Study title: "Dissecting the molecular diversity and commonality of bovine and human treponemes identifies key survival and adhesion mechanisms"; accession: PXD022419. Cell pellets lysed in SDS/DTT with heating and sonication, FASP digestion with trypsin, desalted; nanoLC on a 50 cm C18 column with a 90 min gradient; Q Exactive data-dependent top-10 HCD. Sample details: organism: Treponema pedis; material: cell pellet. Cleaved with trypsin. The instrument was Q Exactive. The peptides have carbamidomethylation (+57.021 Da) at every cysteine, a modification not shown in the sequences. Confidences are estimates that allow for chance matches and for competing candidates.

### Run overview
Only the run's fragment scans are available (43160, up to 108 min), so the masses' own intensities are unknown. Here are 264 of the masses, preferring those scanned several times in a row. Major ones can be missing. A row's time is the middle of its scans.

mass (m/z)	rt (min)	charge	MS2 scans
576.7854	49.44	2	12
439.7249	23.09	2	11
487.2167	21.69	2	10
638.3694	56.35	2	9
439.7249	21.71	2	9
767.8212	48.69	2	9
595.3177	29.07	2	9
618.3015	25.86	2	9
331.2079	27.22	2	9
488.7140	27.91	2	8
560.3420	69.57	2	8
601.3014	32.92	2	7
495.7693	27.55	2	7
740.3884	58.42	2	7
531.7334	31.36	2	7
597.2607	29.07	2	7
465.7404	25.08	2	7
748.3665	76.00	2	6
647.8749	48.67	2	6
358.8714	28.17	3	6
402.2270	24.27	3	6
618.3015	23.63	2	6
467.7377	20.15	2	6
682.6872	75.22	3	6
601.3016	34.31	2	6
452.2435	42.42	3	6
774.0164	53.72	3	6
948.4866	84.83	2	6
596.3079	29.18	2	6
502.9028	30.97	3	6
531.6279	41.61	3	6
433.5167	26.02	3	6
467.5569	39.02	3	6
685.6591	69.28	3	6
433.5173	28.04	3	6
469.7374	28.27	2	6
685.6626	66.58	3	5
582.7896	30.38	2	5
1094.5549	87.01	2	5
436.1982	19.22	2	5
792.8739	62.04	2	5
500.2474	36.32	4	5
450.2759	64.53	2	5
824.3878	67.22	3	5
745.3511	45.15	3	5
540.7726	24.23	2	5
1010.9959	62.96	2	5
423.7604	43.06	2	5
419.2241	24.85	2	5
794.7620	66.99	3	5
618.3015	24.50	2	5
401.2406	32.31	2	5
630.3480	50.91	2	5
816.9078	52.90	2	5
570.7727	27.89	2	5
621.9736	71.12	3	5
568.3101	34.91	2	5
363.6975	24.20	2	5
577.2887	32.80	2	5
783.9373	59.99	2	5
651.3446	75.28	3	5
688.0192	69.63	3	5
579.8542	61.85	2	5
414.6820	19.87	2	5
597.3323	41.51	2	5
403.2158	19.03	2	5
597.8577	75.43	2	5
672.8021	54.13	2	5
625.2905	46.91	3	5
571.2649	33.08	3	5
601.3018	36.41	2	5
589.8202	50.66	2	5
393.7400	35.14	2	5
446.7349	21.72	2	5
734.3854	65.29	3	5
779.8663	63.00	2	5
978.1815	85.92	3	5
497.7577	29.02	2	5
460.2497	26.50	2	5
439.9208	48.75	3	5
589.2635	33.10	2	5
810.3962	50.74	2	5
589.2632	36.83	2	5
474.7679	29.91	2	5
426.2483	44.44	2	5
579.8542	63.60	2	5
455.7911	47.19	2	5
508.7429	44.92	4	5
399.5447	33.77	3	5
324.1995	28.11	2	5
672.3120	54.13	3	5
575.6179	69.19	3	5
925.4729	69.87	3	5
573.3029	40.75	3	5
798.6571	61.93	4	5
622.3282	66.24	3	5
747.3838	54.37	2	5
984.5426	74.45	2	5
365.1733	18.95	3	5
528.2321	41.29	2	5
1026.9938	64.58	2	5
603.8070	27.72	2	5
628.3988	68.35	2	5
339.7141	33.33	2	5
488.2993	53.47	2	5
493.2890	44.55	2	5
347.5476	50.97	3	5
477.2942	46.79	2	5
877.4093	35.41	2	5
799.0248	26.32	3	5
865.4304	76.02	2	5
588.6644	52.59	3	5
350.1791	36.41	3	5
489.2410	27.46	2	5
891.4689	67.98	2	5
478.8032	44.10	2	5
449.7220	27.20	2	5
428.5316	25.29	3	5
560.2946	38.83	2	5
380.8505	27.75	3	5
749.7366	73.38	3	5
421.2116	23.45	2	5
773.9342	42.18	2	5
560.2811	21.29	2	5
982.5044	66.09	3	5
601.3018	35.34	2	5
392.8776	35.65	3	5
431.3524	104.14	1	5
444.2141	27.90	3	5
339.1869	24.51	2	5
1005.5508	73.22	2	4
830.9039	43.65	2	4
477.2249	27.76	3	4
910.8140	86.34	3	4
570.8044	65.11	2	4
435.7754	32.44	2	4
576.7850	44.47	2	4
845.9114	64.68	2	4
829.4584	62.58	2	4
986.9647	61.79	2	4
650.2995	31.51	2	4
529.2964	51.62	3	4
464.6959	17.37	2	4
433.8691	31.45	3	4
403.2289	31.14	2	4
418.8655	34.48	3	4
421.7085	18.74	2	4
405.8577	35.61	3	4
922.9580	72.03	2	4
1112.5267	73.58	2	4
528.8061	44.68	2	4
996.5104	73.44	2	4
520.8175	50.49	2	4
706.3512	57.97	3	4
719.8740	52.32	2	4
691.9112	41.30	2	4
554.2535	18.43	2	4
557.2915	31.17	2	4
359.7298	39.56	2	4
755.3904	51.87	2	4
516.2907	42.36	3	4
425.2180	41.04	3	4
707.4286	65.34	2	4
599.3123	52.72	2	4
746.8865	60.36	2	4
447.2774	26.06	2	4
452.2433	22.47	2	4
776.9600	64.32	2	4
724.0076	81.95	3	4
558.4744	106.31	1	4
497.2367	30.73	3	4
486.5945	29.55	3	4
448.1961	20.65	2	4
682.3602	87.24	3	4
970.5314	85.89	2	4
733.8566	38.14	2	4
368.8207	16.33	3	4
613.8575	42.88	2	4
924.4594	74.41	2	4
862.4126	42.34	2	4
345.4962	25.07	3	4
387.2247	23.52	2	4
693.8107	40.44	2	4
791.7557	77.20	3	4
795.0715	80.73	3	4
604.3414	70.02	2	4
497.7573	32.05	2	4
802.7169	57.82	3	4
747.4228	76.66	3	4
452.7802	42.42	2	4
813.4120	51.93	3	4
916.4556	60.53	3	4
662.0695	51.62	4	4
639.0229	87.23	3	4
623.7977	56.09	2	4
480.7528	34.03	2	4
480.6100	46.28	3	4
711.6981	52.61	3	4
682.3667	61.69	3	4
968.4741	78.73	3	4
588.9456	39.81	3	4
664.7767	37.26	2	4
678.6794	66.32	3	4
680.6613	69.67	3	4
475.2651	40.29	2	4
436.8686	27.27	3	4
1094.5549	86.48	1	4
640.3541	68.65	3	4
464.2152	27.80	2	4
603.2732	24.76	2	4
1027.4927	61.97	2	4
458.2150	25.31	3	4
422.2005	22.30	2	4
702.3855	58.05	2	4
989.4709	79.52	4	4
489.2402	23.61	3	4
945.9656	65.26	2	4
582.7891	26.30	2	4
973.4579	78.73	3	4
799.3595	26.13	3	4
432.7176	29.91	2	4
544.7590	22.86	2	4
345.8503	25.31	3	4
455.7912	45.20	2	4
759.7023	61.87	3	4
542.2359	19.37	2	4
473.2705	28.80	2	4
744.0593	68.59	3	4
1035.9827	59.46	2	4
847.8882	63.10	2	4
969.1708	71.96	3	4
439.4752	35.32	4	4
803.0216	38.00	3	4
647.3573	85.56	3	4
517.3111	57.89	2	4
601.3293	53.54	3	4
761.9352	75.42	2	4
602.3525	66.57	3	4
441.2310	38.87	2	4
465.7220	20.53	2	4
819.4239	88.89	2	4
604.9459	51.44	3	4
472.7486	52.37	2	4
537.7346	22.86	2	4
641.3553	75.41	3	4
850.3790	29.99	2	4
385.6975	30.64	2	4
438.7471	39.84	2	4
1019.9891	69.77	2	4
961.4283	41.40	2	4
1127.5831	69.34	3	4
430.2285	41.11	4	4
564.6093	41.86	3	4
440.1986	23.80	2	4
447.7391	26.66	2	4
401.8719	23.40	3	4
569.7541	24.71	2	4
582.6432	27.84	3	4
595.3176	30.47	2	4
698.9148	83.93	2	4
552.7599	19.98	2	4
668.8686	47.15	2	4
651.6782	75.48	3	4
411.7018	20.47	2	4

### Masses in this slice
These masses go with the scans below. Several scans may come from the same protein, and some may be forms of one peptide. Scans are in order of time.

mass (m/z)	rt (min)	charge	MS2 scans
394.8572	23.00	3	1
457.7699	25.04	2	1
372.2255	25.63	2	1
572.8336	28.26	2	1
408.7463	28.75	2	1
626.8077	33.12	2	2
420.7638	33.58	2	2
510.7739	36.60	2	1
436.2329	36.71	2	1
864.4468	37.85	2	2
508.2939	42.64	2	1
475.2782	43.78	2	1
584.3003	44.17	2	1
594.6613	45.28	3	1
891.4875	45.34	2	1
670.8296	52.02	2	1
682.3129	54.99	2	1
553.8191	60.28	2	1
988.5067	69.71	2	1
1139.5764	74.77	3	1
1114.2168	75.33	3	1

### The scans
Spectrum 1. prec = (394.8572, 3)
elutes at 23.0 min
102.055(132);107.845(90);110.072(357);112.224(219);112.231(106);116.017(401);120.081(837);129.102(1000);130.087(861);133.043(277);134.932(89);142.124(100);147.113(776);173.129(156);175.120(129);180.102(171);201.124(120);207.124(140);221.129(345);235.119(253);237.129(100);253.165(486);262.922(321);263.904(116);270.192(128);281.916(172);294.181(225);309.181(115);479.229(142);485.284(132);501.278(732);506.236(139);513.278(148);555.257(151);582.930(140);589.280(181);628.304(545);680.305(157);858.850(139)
Top hit: LRENDCTFK
P(correct): 0.90
Could also be: none close
Assignments:
147.113,y1+ +K
294.181,y2+ +F
555.257,y4+ +CT
270.192,b2+ +LR
513.278,b4+ +EN
628.304,b5+ +D
129.102,y1-H2O+
130.087,y1-NH3+
253.165,b2-NH3+
485.284,a4+
102.055,immonium E
120.081,immonium F
133.043,immonium C(cam)

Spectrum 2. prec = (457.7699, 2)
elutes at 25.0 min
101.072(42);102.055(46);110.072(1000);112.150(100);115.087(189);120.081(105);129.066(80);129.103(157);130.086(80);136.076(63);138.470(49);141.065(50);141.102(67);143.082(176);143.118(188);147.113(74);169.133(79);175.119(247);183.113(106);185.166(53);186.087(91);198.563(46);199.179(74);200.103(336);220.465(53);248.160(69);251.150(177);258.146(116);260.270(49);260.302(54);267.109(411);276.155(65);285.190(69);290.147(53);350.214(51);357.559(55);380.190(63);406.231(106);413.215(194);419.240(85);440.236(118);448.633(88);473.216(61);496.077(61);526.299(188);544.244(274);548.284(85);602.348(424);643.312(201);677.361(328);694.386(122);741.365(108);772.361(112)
Top hit: AAGIPVGTTK
P(correct): 0.99
Could also be: none close
Assignments:
147.113,y1+ +K
248.160,y2+ +T
406.231,y4+ +GT
602.348,y6+ +PV
143.082,b2+ +AA
200.103,b3+ +G
129.103,y1-H2O+
130.086,y1-NH3+
115.087,a2+

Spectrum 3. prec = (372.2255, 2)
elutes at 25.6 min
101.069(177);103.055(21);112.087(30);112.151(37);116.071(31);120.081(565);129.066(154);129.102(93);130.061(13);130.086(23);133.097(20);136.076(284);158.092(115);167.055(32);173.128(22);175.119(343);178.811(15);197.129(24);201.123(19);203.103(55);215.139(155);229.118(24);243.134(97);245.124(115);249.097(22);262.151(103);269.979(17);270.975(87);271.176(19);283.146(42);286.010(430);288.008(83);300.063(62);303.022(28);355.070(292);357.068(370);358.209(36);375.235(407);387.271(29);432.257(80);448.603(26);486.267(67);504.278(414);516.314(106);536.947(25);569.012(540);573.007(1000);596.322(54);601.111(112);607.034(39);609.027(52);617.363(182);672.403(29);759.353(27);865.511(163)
Top hit: AGVEVIR
P(correct): 0.80
Could also be: none close
Assignments:
175.119,y1+ +R
387.271,y3+ +VI
516.314,y4+ +E
672.403,y6+ +GV
129.066,b2+ +AG
158.092,y1-NH3+
271.176,y2-NH3+
112.087,immonium R-NH3

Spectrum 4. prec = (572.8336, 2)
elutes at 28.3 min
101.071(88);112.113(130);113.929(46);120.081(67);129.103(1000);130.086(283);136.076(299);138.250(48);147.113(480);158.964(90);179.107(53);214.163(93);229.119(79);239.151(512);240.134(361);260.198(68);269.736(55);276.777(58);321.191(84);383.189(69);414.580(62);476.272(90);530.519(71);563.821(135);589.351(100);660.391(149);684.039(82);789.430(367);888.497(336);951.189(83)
Top hit: QKVEAIESIK
P(correct): 0.99
Could also be: none close
Assignments:
147.113,y1+ +K
260.198,y2+ +I
476.272,y4+ +ES
589.351,y5+ +I
660.391,y6+ +A
789.430,y7+ +E
888.497,y8+ +V
129.103,y1-H2O+
130.086,y1-NH3+
239.151,b2-H2O+
240.134,b2-NH3+
101.071,a1+
563.821,prec-H2O++
229.119,internal VE

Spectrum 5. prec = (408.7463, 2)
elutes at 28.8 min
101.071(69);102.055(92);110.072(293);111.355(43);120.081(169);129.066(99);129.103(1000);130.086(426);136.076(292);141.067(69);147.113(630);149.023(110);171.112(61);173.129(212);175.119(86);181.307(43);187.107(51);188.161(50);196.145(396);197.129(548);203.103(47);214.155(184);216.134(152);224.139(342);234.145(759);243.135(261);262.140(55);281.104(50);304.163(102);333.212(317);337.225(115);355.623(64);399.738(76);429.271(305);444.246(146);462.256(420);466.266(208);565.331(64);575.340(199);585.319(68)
Top hit: QLLEVSK
P(correct): 0.95
Could also be: none close
Assignments:
147.113,y1+ +K
234.145,y2+ +S
333.212,y3+ +V
462.256,y4+ +E
575.340,y5+ +L
129.103,y1-H2O+
130.086,y1-NH3+
216.134,y2-H2O+
444.246,y4-H2O+
224.139,b2-H2O+
337.225,b3-H2O+
466.266,b4-H2O+
565.331,b5-H2O+
101.071,a1+
214.155,a2+
399.738,prec-H2O++
187.107,internal VS
243.135,internal LE
102.055,immonium E

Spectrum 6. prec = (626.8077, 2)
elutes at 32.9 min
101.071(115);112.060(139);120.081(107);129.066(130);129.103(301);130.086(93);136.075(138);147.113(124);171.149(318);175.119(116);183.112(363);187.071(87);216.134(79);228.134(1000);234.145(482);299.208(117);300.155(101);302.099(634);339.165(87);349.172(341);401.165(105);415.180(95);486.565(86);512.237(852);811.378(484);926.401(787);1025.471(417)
Top hit: GAVVDGEIYDSK
P(correct): 0.99
Could also be: none close
Assignments:
147.113,y1+ +K
234.145,y2+ +S
349.172,y3+ +D
512.237,y4+ +Y
811.378,y7+ +GEI
926.401,y8+ +D
1025.471,y9+ +V
129.066,b2+ +GA
228.134,b3+ +V
129.103,y1-H2O+
130.086,y1-NH3+
216.134,y2-H2O+
101.071,a2+
187.071,internal GE
300.155,internal GEI
302.099,internal DGE
401.165,internal VDGE
415.180,internal DGEI
136.075,immonium Y

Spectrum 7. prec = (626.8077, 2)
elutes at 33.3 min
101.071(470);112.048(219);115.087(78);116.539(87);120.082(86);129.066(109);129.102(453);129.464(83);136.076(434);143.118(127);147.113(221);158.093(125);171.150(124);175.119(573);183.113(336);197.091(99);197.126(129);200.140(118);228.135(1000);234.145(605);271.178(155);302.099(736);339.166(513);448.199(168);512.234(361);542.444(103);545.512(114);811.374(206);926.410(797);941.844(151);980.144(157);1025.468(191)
Same precursor as scan 6 and at about the same time. Shared peaks include that scan's b2+, b3+, y1+, y2+, y4+, y8+ and y9+.
Top hit: GAVVDGEIYDSK
P(correct): 0.99
Could also be: none close
Assignments:
147.113,y1+ +K
234.145,y2+ +S
512.234,y4+ +YD
926.410,y8+
1025.468,y9+ +V
129.066,b2+ +GA
228.135,b3+ +V
129.102,y1-H2O+
101.071,a2+
200.140,a3+
302.099,internal DGE
136.076,immonium Y

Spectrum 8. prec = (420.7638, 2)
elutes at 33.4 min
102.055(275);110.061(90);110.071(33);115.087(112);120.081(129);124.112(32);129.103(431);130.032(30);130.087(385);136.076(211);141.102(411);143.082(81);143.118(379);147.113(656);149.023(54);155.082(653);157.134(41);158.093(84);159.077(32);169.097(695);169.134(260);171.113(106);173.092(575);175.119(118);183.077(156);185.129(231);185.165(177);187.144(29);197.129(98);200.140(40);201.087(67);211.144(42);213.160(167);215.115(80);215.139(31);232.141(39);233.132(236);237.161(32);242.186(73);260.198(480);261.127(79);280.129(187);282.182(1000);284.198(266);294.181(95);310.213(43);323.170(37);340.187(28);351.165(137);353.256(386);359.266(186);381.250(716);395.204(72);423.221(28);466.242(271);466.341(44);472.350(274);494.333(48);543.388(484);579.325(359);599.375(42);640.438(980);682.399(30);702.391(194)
Top hit: EAPALVIK
P(correct): 0.99
Could also be: none close
Assignments:
147.113,y1+ +K
260.198,y2+ +I
359.266,y3+ +V
472.350,y4+ +L
543.388,y5+ +A
640.438,y6+ +P
201.087,b2+ +EA
129.103,y1-H2O+
130.087,y1-NH3+
242.186,y2-H2O+
183.077,b2-H2O+
280.129,b3-H2O+
351.165,b4-H2O+
102.055,a1+
173.092,a2+
282.182,internal PAL
284.198,internal ALV
381.250,internal PALV
494.333,internal PALVI

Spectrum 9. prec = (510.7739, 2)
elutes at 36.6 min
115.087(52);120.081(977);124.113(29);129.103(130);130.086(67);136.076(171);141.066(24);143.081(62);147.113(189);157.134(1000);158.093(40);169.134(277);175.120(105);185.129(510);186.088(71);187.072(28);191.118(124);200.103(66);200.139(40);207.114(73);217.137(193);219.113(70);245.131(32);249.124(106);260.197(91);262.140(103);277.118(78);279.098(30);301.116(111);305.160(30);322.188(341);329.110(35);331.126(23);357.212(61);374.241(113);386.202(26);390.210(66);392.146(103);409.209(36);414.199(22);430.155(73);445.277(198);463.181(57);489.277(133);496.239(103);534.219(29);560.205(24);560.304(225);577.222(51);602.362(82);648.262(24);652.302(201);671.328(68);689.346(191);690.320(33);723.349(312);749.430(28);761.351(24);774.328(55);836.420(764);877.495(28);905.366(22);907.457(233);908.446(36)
Top hit: IAFEDANIK
P(correct): 0.99
Could also be: none close
Assignments:
147.113,y1+ +K
260.197,y2+ +I
374.241,y3+ +N
445.277,y4+ +A
560.304,y5+ +D
689.346,y6+ +E
836.420,y7+ +F
907.457,y8+ +A
185.129,b2+ +IA
761.351,b7+
129.103,y1-H2O+
130.086,y1-NH3+
357.212,y3-NH3+
157.134,a2+
158.093,internal AN-CO
186.088,internal AN
187.072,internal DA
191.118,internal AF-CO
219.113,internal AF
249.124,internal FE-CO
277.118,internal FE
301.116,internal DAN
392.146,internal FED
414.199,internal DANI
430.155,internal EDAN
463.181,internal AFED
120.081,immonium F

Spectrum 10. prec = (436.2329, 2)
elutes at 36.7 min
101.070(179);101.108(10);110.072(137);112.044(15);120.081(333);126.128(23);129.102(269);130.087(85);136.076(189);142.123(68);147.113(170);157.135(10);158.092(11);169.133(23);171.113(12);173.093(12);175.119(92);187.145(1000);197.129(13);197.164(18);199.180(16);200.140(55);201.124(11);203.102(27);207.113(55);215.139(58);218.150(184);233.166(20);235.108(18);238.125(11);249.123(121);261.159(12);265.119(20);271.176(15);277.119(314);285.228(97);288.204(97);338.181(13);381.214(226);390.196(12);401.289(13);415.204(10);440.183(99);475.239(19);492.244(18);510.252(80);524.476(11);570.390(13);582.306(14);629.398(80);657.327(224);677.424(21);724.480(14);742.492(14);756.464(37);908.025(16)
Top hit: TLFEYAK
P(correct): 0.99
Could also be: none close
Assignments:
147.113,y1+ +K
218.150,y2+ +A
381.214,y3+ +Y
510.252,y4+ +E
657.327,y5+ +F
215.139,b2+ +TL
129.102,y1-H2O+
130.087,y1-NH3+
200.140,y2-H2O+
201.124,y2-NH3+
492.244,y4-H2O+
197.129,b2-H2O+
187.145,a2+
207.113,internal YA-CO
233.166,internal LF-CO
235.108,internal YA
249.123,internal FE-CO
261.159,internal LF
277.119,internal FE
440.183,internal FEY
101.108,immonium K
120.081,immonium F
136.076,immonium Y

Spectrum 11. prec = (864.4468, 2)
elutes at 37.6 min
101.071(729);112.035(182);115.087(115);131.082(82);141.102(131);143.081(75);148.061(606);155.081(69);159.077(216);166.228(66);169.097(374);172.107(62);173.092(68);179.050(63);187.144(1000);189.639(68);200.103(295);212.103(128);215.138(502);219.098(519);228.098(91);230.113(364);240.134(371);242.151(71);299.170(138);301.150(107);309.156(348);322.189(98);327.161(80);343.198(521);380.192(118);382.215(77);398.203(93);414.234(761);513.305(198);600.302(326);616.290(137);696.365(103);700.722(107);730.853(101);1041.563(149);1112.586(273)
Top hit: TLQAVVDKGEAPAASAAE
P(correct): 0.90
Could also be: none close
Assignments:
148.061,y1+ +E
219.098,y2+ +A
616.290,y7+
215.138,b2+ +TL
343.198,b3+ +Q
414.234,b4+ +A
513.305,b5+ +V
1041.563,b10+
1112.586,b11+ +A
187.144,a2+
115.087,internal AA-CO
131.082,internal AS-CO
141.102,internal AP-CO
143.081,internal AA
159.077,internal AS
169.097,internal AP
172.107,internal QA-CO
200.103,internal QA
212.103,internal AAS-H2O
230.113,internal AAS
240.134,internal APA
242.151,internal LQ
299.170,internal QAV
301.150,internal DKG
398.203,internal PAASA
101.071,immonium Q

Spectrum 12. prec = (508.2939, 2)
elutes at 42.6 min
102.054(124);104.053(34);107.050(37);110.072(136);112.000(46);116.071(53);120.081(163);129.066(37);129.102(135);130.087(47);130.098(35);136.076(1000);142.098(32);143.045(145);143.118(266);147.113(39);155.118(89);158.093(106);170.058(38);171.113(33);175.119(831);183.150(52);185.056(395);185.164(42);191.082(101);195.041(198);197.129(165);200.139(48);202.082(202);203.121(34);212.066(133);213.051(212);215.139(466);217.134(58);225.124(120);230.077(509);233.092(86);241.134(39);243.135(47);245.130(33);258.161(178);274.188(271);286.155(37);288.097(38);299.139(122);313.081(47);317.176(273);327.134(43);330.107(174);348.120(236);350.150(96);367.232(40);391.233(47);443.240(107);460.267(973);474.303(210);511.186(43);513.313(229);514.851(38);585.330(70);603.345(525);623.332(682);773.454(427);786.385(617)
Top hit: ELGIETVVR
P(correct): 0.98
Could also be: none close
Assignments:
175.119,y1+ +R
274.188,y2+ +V
474.303,y4+ +TV
603.345,y5+ +E
773.454,y7+ +GI
243.135,b2+ +EL
158.093,y1-NH3+
585.330,y5-H2O+
225.124,b2-H2O+
102.054,a1+
215.139,a2+

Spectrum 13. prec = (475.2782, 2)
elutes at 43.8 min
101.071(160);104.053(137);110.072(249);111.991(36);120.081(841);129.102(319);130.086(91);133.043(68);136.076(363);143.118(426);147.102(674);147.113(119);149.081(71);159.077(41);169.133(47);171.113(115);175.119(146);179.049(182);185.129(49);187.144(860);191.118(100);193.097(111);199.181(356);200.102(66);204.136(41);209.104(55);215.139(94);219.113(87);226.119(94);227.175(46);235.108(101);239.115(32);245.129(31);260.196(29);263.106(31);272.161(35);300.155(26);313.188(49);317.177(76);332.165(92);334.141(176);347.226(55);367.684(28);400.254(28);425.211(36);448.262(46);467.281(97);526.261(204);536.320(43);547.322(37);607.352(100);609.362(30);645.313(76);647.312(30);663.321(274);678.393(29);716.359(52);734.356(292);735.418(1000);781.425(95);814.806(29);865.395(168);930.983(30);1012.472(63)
Top hit: TLGAAIFTR
P(correct): 0.98
Could also be: none close
Assignments:
175.119,y1+ +R
536.320,y4+ +IFT
607.352,y5+ +A
678.393,y6+ +A
735.418,y7+ +G
215.139,b2+ +TL
272.161,b3+ +G
187.144,a2+
200.102,internal GAA
313.188,internal LGAA
120.081,immonium F
Likely also present: IIADFMAHTYSR [z=3] - b2+ 227.175, y3+ 425.211, y4+ 526.261, y5+ 663.321, y6+ 734.356, y7+ 865.395, y8+ 1012.472

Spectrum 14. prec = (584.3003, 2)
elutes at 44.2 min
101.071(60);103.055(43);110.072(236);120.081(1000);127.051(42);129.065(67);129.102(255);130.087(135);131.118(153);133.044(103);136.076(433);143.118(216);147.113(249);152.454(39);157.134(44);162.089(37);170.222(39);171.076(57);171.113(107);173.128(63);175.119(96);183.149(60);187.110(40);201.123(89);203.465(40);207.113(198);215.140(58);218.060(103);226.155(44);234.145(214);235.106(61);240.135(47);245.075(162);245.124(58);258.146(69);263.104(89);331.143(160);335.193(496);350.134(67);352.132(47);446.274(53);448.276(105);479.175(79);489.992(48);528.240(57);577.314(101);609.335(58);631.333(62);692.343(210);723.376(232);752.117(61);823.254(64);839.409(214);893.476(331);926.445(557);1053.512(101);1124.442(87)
Top hit: AGLSFDEITSK
P(correct): 0.99
Could also be: none close
Assignments:
147.113,y1+ +K
234.145,y2+ +S
335.193,y3+ +T
448.276,y4+ +I
577.314,y5+ +E
692.343,y6+ +D
839.409,y7+ +F
926.445,y8+ +S
129.065,b2+ +AG
129.102,y1-H2O+
130.087,y1-NH3+
101.071,a2+
143.118,internal GL-CO
171.113,internal GL
173.128,internal LS-CO
201.123,internal LS
207.113,internal SF-CO
215.140,internal IT
235.106,internal SF
240.135,internal GLS-H2O
245.075,internal DE
258.146,internal GLS
263.104,internal FD
350.134,internal SFD
479.175,internal SFDE
120.081,immonium F

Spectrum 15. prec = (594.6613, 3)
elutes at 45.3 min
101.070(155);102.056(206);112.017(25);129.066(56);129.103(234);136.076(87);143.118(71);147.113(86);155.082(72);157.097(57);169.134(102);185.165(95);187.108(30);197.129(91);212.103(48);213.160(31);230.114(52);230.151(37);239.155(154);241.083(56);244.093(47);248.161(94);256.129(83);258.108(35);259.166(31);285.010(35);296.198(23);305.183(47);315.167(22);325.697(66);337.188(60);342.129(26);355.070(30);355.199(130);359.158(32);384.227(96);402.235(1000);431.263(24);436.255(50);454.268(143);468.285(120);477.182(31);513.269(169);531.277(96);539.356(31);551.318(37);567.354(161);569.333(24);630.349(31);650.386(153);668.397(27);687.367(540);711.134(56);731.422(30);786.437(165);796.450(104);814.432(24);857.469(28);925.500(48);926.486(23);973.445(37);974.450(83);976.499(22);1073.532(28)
Top hit: VPVSAITQEAVGVEPGTK
P(correct): 0.99
Could also be: none close
Assignments:
147.113,y1+ +K
248.161,y2+ +T
305.183,y3+ +G
402.235,y4+ +P
531.277,y5+ +E
630.349,y6+ +V
687.367,y7+ +G
786.437,y8+ +V
857.469,y9+ +A
197.129,b2+ +VP
296.198,b3+ +V
454.268,b5+ +SA
567.354,b6+ +I
668.397,b7+ +T
796.450,b8+ +Q
925.500,b9+ +E
129.103,y1-H2O+
230.151,y2-H2O+
384.227,y4-H2O+
513.269,y5-H2O+
436.255,b5-H2O+
650.386,b7-H2O+
169.134,a2+
539.356,a6+
155.082,internal PG
157.097,internal VG
187.108,internal VS
212.103,internal TQ-H2O
230.114,internal TQ
256.129,internal PGT
258.108,internal QE
355.199,internal PVSA
359.158,internal TQE
468.285,internal PVSAI
569.333,internal PVSAIT
101.070,immonium Q
102.056,immonium E

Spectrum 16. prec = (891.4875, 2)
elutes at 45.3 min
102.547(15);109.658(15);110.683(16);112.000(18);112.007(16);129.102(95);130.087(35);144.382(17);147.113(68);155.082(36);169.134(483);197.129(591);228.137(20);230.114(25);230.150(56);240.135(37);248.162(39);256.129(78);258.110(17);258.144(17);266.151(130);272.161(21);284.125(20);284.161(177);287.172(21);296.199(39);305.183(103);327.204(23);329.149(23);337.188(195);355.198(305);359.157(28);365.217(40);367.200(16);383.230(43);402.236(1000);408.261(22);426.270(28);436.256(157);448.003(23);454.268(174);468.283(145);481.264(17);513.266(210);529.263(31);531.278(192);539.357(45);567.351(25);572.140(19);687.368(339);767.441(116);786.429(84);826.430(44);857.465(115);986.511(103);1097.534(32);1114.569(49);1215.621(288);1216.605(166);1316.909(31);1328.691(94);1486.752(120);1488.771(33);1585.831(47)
Same neutral mass as scan 15, in a different charge state and at about the same time. Recurring here: that scan's y1+, y2+, y3+, y4+, y5+, y7+, y8+ and y9+.
Top hit: VPVSAITQEAVGVEPGTK
P(correct): 0.99
Could also be: none close
Assignments:
147.113,y1+ +K
248.162,y2+ +T
305.183,y3+ +G
402.236,y4+ +P
531.278,y5+ +E
687.368,y7+ +GV
786.429,y8+ +V
857.465,y9+ +A
986.511,y10+ +E
1114.569,y11+ +Q
1215.621,y12+ +T
1328.691,y13+ +I
1486.752,y15+ +SA
1585.831,y16+ +V
197.129,b2+ +VP
296.199,b3+ +V
383.230,b4+ +S
454.268,b5+ +A
567.351,b6+ +I
129.102,y1-H2O+
130.087,y1-NH3+
230.150,y2-H2O+
287.172,y3-H2O+
513.266,y5-H2O+
1097.534,y11-NH3+
365.217,b4-H2O+
436.256,b5-H2O+
169.134,a2+
426.270,a5+
539.357,a6+
155.082,internal PG
228.137,internal AVG
230.114,internal TQ
240.135,internal VSA-H2O
256.129,internal PGT
258.110,internal QE
258.144,internal VSA
266.151,internal PVS-H2O
272.161,internal SAI
284.125,internal EPG
284.161,internal PVS
327.204,internal AVGV
329.149,internal QEA
355.198,internal PVSA
359.157,internal TQE
468.283,internal PVSAI

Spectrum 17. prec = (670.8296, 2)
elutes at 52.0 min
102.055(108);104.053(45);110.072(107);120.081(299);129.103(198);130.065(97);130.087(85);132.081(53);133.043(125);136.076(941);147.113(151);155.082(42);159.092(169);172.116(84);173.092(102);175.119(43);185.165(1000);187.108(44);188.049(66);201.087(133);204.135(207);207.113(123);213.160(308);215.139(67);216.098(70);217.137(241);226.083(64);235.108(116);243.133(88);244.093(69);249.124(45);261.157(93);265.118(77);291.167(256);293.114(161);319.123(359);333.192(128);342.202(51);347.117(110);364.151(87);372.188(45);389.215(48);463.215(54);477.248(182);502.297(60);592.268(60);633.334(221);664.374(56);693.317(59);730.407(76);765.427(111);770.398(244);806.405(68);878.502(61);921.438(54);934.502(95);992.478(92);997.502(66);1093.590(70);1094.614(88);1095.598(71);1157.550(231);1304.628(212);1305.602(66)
Top hit: ENYGFDILQGGK
P(correct): 0.99
Could also be: none close
Assignments:
147.113,y1+ +K
204.135,y2+ +G
261.157,y3+ +G
389.215,y4+ +Q
502.297,y5+ +L
730.407,y7+ +DI
934.502,y9+ +GF
244.093,b2+ +EN
129.103,y1-H2O+
130.087,y1-NH3+
187.108,y2-NH3+
372.188,y4-NH3+
226.083,b2-H2O+
102.055,a1+
216.098,a2+
120.081,immonium F
136.076,immonium Y
Likely also present: VIEAYEFCNLHGVWSGK [z=3] - b2+ 213.160, y3+ 291.167, b3+ 342.202, y4+ 477.248, y6+ 633.334, y7+ 770.398, y10+ 1157.550, y11+ 1304.628

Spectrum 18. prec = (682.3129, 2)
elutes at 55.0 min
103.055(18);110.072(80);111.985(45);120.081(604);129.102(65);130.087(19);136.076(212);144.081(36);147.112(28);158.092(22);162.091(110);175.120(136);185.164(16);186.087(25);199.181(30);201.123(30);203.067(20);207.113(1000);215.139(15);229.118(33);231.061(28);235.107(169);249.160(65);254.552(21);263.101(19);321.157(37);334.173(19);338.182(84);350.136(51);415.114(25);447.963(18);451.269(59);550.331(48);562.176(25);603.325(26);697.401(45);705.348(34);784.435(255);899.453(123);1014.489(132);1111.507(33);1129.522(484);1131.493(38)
Top hit: SFDDDSFVLYR
P(correct): 0.99
Could also be: none close
Assignments:
175.120,y1+ +R
338.182,y2+ +Y
451.269,y3+ +L
550.331,y4+ +V
697.401,y5+ +F
784.435,y6+ +S
899.453,y7+ +D
1014.489,y8+ +D
1129.522,y9+ +D
235.107,b2+ +SF
350.136,b3+ +D
158.092,y1-NH3+
321.157,y2-NH3+
1111.507,y9-H2O+
562.176,b5-H2O+
207.113,a2+
203.067,internal DS
231.061,internal DD
263.101,internal FD
120.081,immonium F
136.076,immonium Y

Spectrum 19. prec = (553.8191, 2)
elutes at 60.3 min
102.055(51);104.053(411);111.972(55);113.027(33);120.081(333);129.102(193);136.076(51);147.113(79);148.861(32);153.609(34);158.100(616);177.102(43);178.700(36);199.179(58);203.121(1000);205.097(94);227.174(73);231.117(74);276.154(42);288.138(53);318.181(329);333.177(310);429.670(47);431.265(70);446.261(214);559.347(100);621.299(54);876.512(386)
Top hit: MVGFLLLGEK
P(correct): 0.99
Could also be: none close
Assignments:
147.113,y1+ +K
276.154,y2+ +E
333.177,y3+ +G
446.261,y4+ +L
559.347,y5+ +L
876.512,y8+ +GFL
231.117,b2+ +MV
288.138,b3+ +G
129.102,y1-H2O+
203.121,a2+
177.102,internal GF-CO
199.179,internal LL-CO
205.097,internal GF
227.174,internal LL
318.181,internal GFL
431.265,internal GFLL
102.055,immonium E
104.053,immonium M
120.081,immonium F

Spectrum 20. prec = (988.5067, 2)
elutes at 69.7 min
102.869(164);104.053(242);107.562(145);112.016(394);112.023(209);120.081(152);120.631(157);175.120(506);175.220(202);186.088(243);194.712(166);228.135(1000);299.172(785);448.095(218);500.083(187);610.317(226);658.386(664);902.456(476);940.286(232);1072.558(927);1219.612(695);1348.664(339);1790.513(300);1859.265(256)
Top hit: INALDTEFGIEDLEAAVR
P(correct): 0.90
Could also be: none close
Assignments:
175.120,y1+ +R
658.386,y6+
902.456,y8+ +ED
1072.558,y10+ +GI
1219.612,y11+ +F
610.317,y11++
1348.664,y12+ +E
228.135,b2+ +IN
299.172,b3+ +A
186.088,internal NA
120.081,immonium F

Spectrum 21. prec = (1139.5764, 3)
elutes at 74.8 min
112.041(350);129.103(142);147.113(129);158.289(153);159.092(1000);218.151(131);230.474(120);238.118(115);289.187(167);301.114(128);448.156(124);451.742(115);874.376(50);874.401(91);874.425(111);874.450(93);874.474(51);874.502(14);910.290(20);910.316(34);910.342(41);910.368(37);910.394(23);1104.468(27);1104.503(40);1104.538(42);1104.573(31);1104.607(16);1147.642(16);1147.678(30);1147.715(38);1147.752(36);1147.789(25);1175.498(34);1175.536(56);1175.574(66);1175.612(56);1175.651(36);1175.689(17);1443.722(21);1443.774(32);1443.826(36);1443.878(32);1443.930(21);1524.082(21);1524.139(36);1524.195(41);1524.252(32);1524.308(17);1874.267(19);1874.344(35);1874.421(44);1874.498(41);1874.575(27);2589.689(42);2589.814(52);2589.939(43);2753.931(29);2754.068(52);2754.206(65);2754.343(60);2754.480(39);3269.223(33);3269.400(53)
Top hit: IAFEDANIKDVDAWLTGPTALAMVGEDANVAAK
P(correct): 0.60
Could also be: none close
Assignments:
147.113,y1+ +K
218.151,y2+ +A
289.187,y3+ +A
1104.538,y11+
1175.574,y12+ +A
874.425,b8+
129.103,y1-H2O+
1443.722,y15-NH3+
301.114,internal DAN
159.092,immonium W

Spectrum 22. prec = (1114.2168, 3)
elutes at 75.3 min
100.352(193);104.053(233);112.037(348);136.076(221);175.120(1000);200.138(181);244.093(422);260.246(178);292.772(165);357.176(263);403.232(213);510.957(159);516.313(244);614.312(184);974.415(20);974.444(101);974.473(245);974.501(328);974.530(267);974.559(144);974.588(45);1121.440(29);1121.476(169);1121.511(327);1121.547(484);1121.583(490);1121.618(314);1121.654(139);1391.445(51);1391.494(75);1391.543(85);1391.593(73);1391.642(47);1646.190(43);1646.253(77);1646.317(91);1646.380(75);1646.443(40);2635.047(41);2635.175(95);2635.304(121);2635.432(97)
Top hit: unassigned

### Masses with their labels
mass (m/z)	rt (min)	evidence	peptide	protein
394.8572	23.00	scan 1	LRENDCTFK	rplJ
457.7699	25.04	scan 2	AAGIPVGTTK	Citrate lyase beta chain (S5ZLT5)
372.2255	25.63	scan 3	AGVEVIR (uncertain)	Citrate lyase beta chain (S5ZLT5), if the peptide is right
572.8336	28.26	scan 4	QKVEAIESIK	rplJ
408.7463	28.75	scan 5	QLLEVSK	diguanylate cyclase (S5ZQ38)
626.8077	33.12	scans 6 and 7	GAVVDGEIYDSK	rplJ
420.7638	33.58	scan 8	EAPALVIK	rplJ
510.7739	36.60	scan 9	IAFEDANIK	rplJ
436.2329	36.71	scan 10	TLFEYAK	rplJ
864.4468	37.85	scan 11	TLQAVVDKGEAPAASAAE	rplJ
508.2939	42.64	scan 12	ELGIETVVR	Citrate lyase beta chain (S5ZLT5)
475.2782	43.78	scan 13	TLGAAIFTR	diguanylate cyclase (S5ZQ38)
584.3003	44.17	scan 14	AGLSFDEITSK	diguanylate cyclase (S5ZQ38)
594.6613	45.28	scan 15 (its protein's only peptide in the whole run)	VPVSAITQEAVGVEPGTK	Small-conductance mechanosensitive channel (S6A325) (rests on one peptide)
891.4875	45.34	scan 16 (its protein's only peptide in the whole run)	VPVSAITQEAVGVEPGTK	Small-conductance mechanosensitive channel (S6A325) (rests on one peptide)
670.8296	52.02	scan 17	ENYGFDILQGGK	diguanylate cyclase (S5ZQ38)
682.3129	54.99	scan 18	SFDDDSFVLYR	diguanylate cyclase (S5ZQ38)
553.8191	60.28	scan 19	MVGFLLLGEK	diguanylate cyclase (S5ZQ38)
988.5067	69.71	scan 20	INALDTEFGIEDLEAAVR	Citrate lyase beta chain (S5ZLT5)
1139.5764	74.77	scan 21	IAFEDANIKDVDAWLTGPTALAMVGEDANVAAK (uncertain)	rplJ, if the peptide is right
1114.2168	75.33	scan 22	unknown	-

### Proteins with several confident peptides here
- Scans 1, 4, 6, 7, 8, 9, 10 and 11: 7 peptides of Large ribosomal subunit protein uL10 (rplJ, S5ZK46, Treponema pedis). These scans cover residues 11-20, 49-57, 66-74, 99-125 and 157-174 of its 174 residues. Scan 21 may belong here too.
- Scans 2, 12 and 20: 3 peptides of Citrate lyase beta chain (TPE_1046, S5ZLT5, Treponema pedis). These scans cover residues 56-82 and 112-121 of its 294 residues. Scan 3 may belong here too.
- Scans 5, 13, 14, 17, 18 and 19: 6 peptides of diguanylate cyclase (TPE_2288, S5ZQ38, Treponema pedis). These scans cover residues 38-44, 69-77, 79-101, 119-129 and 156-165 of its 369 residues.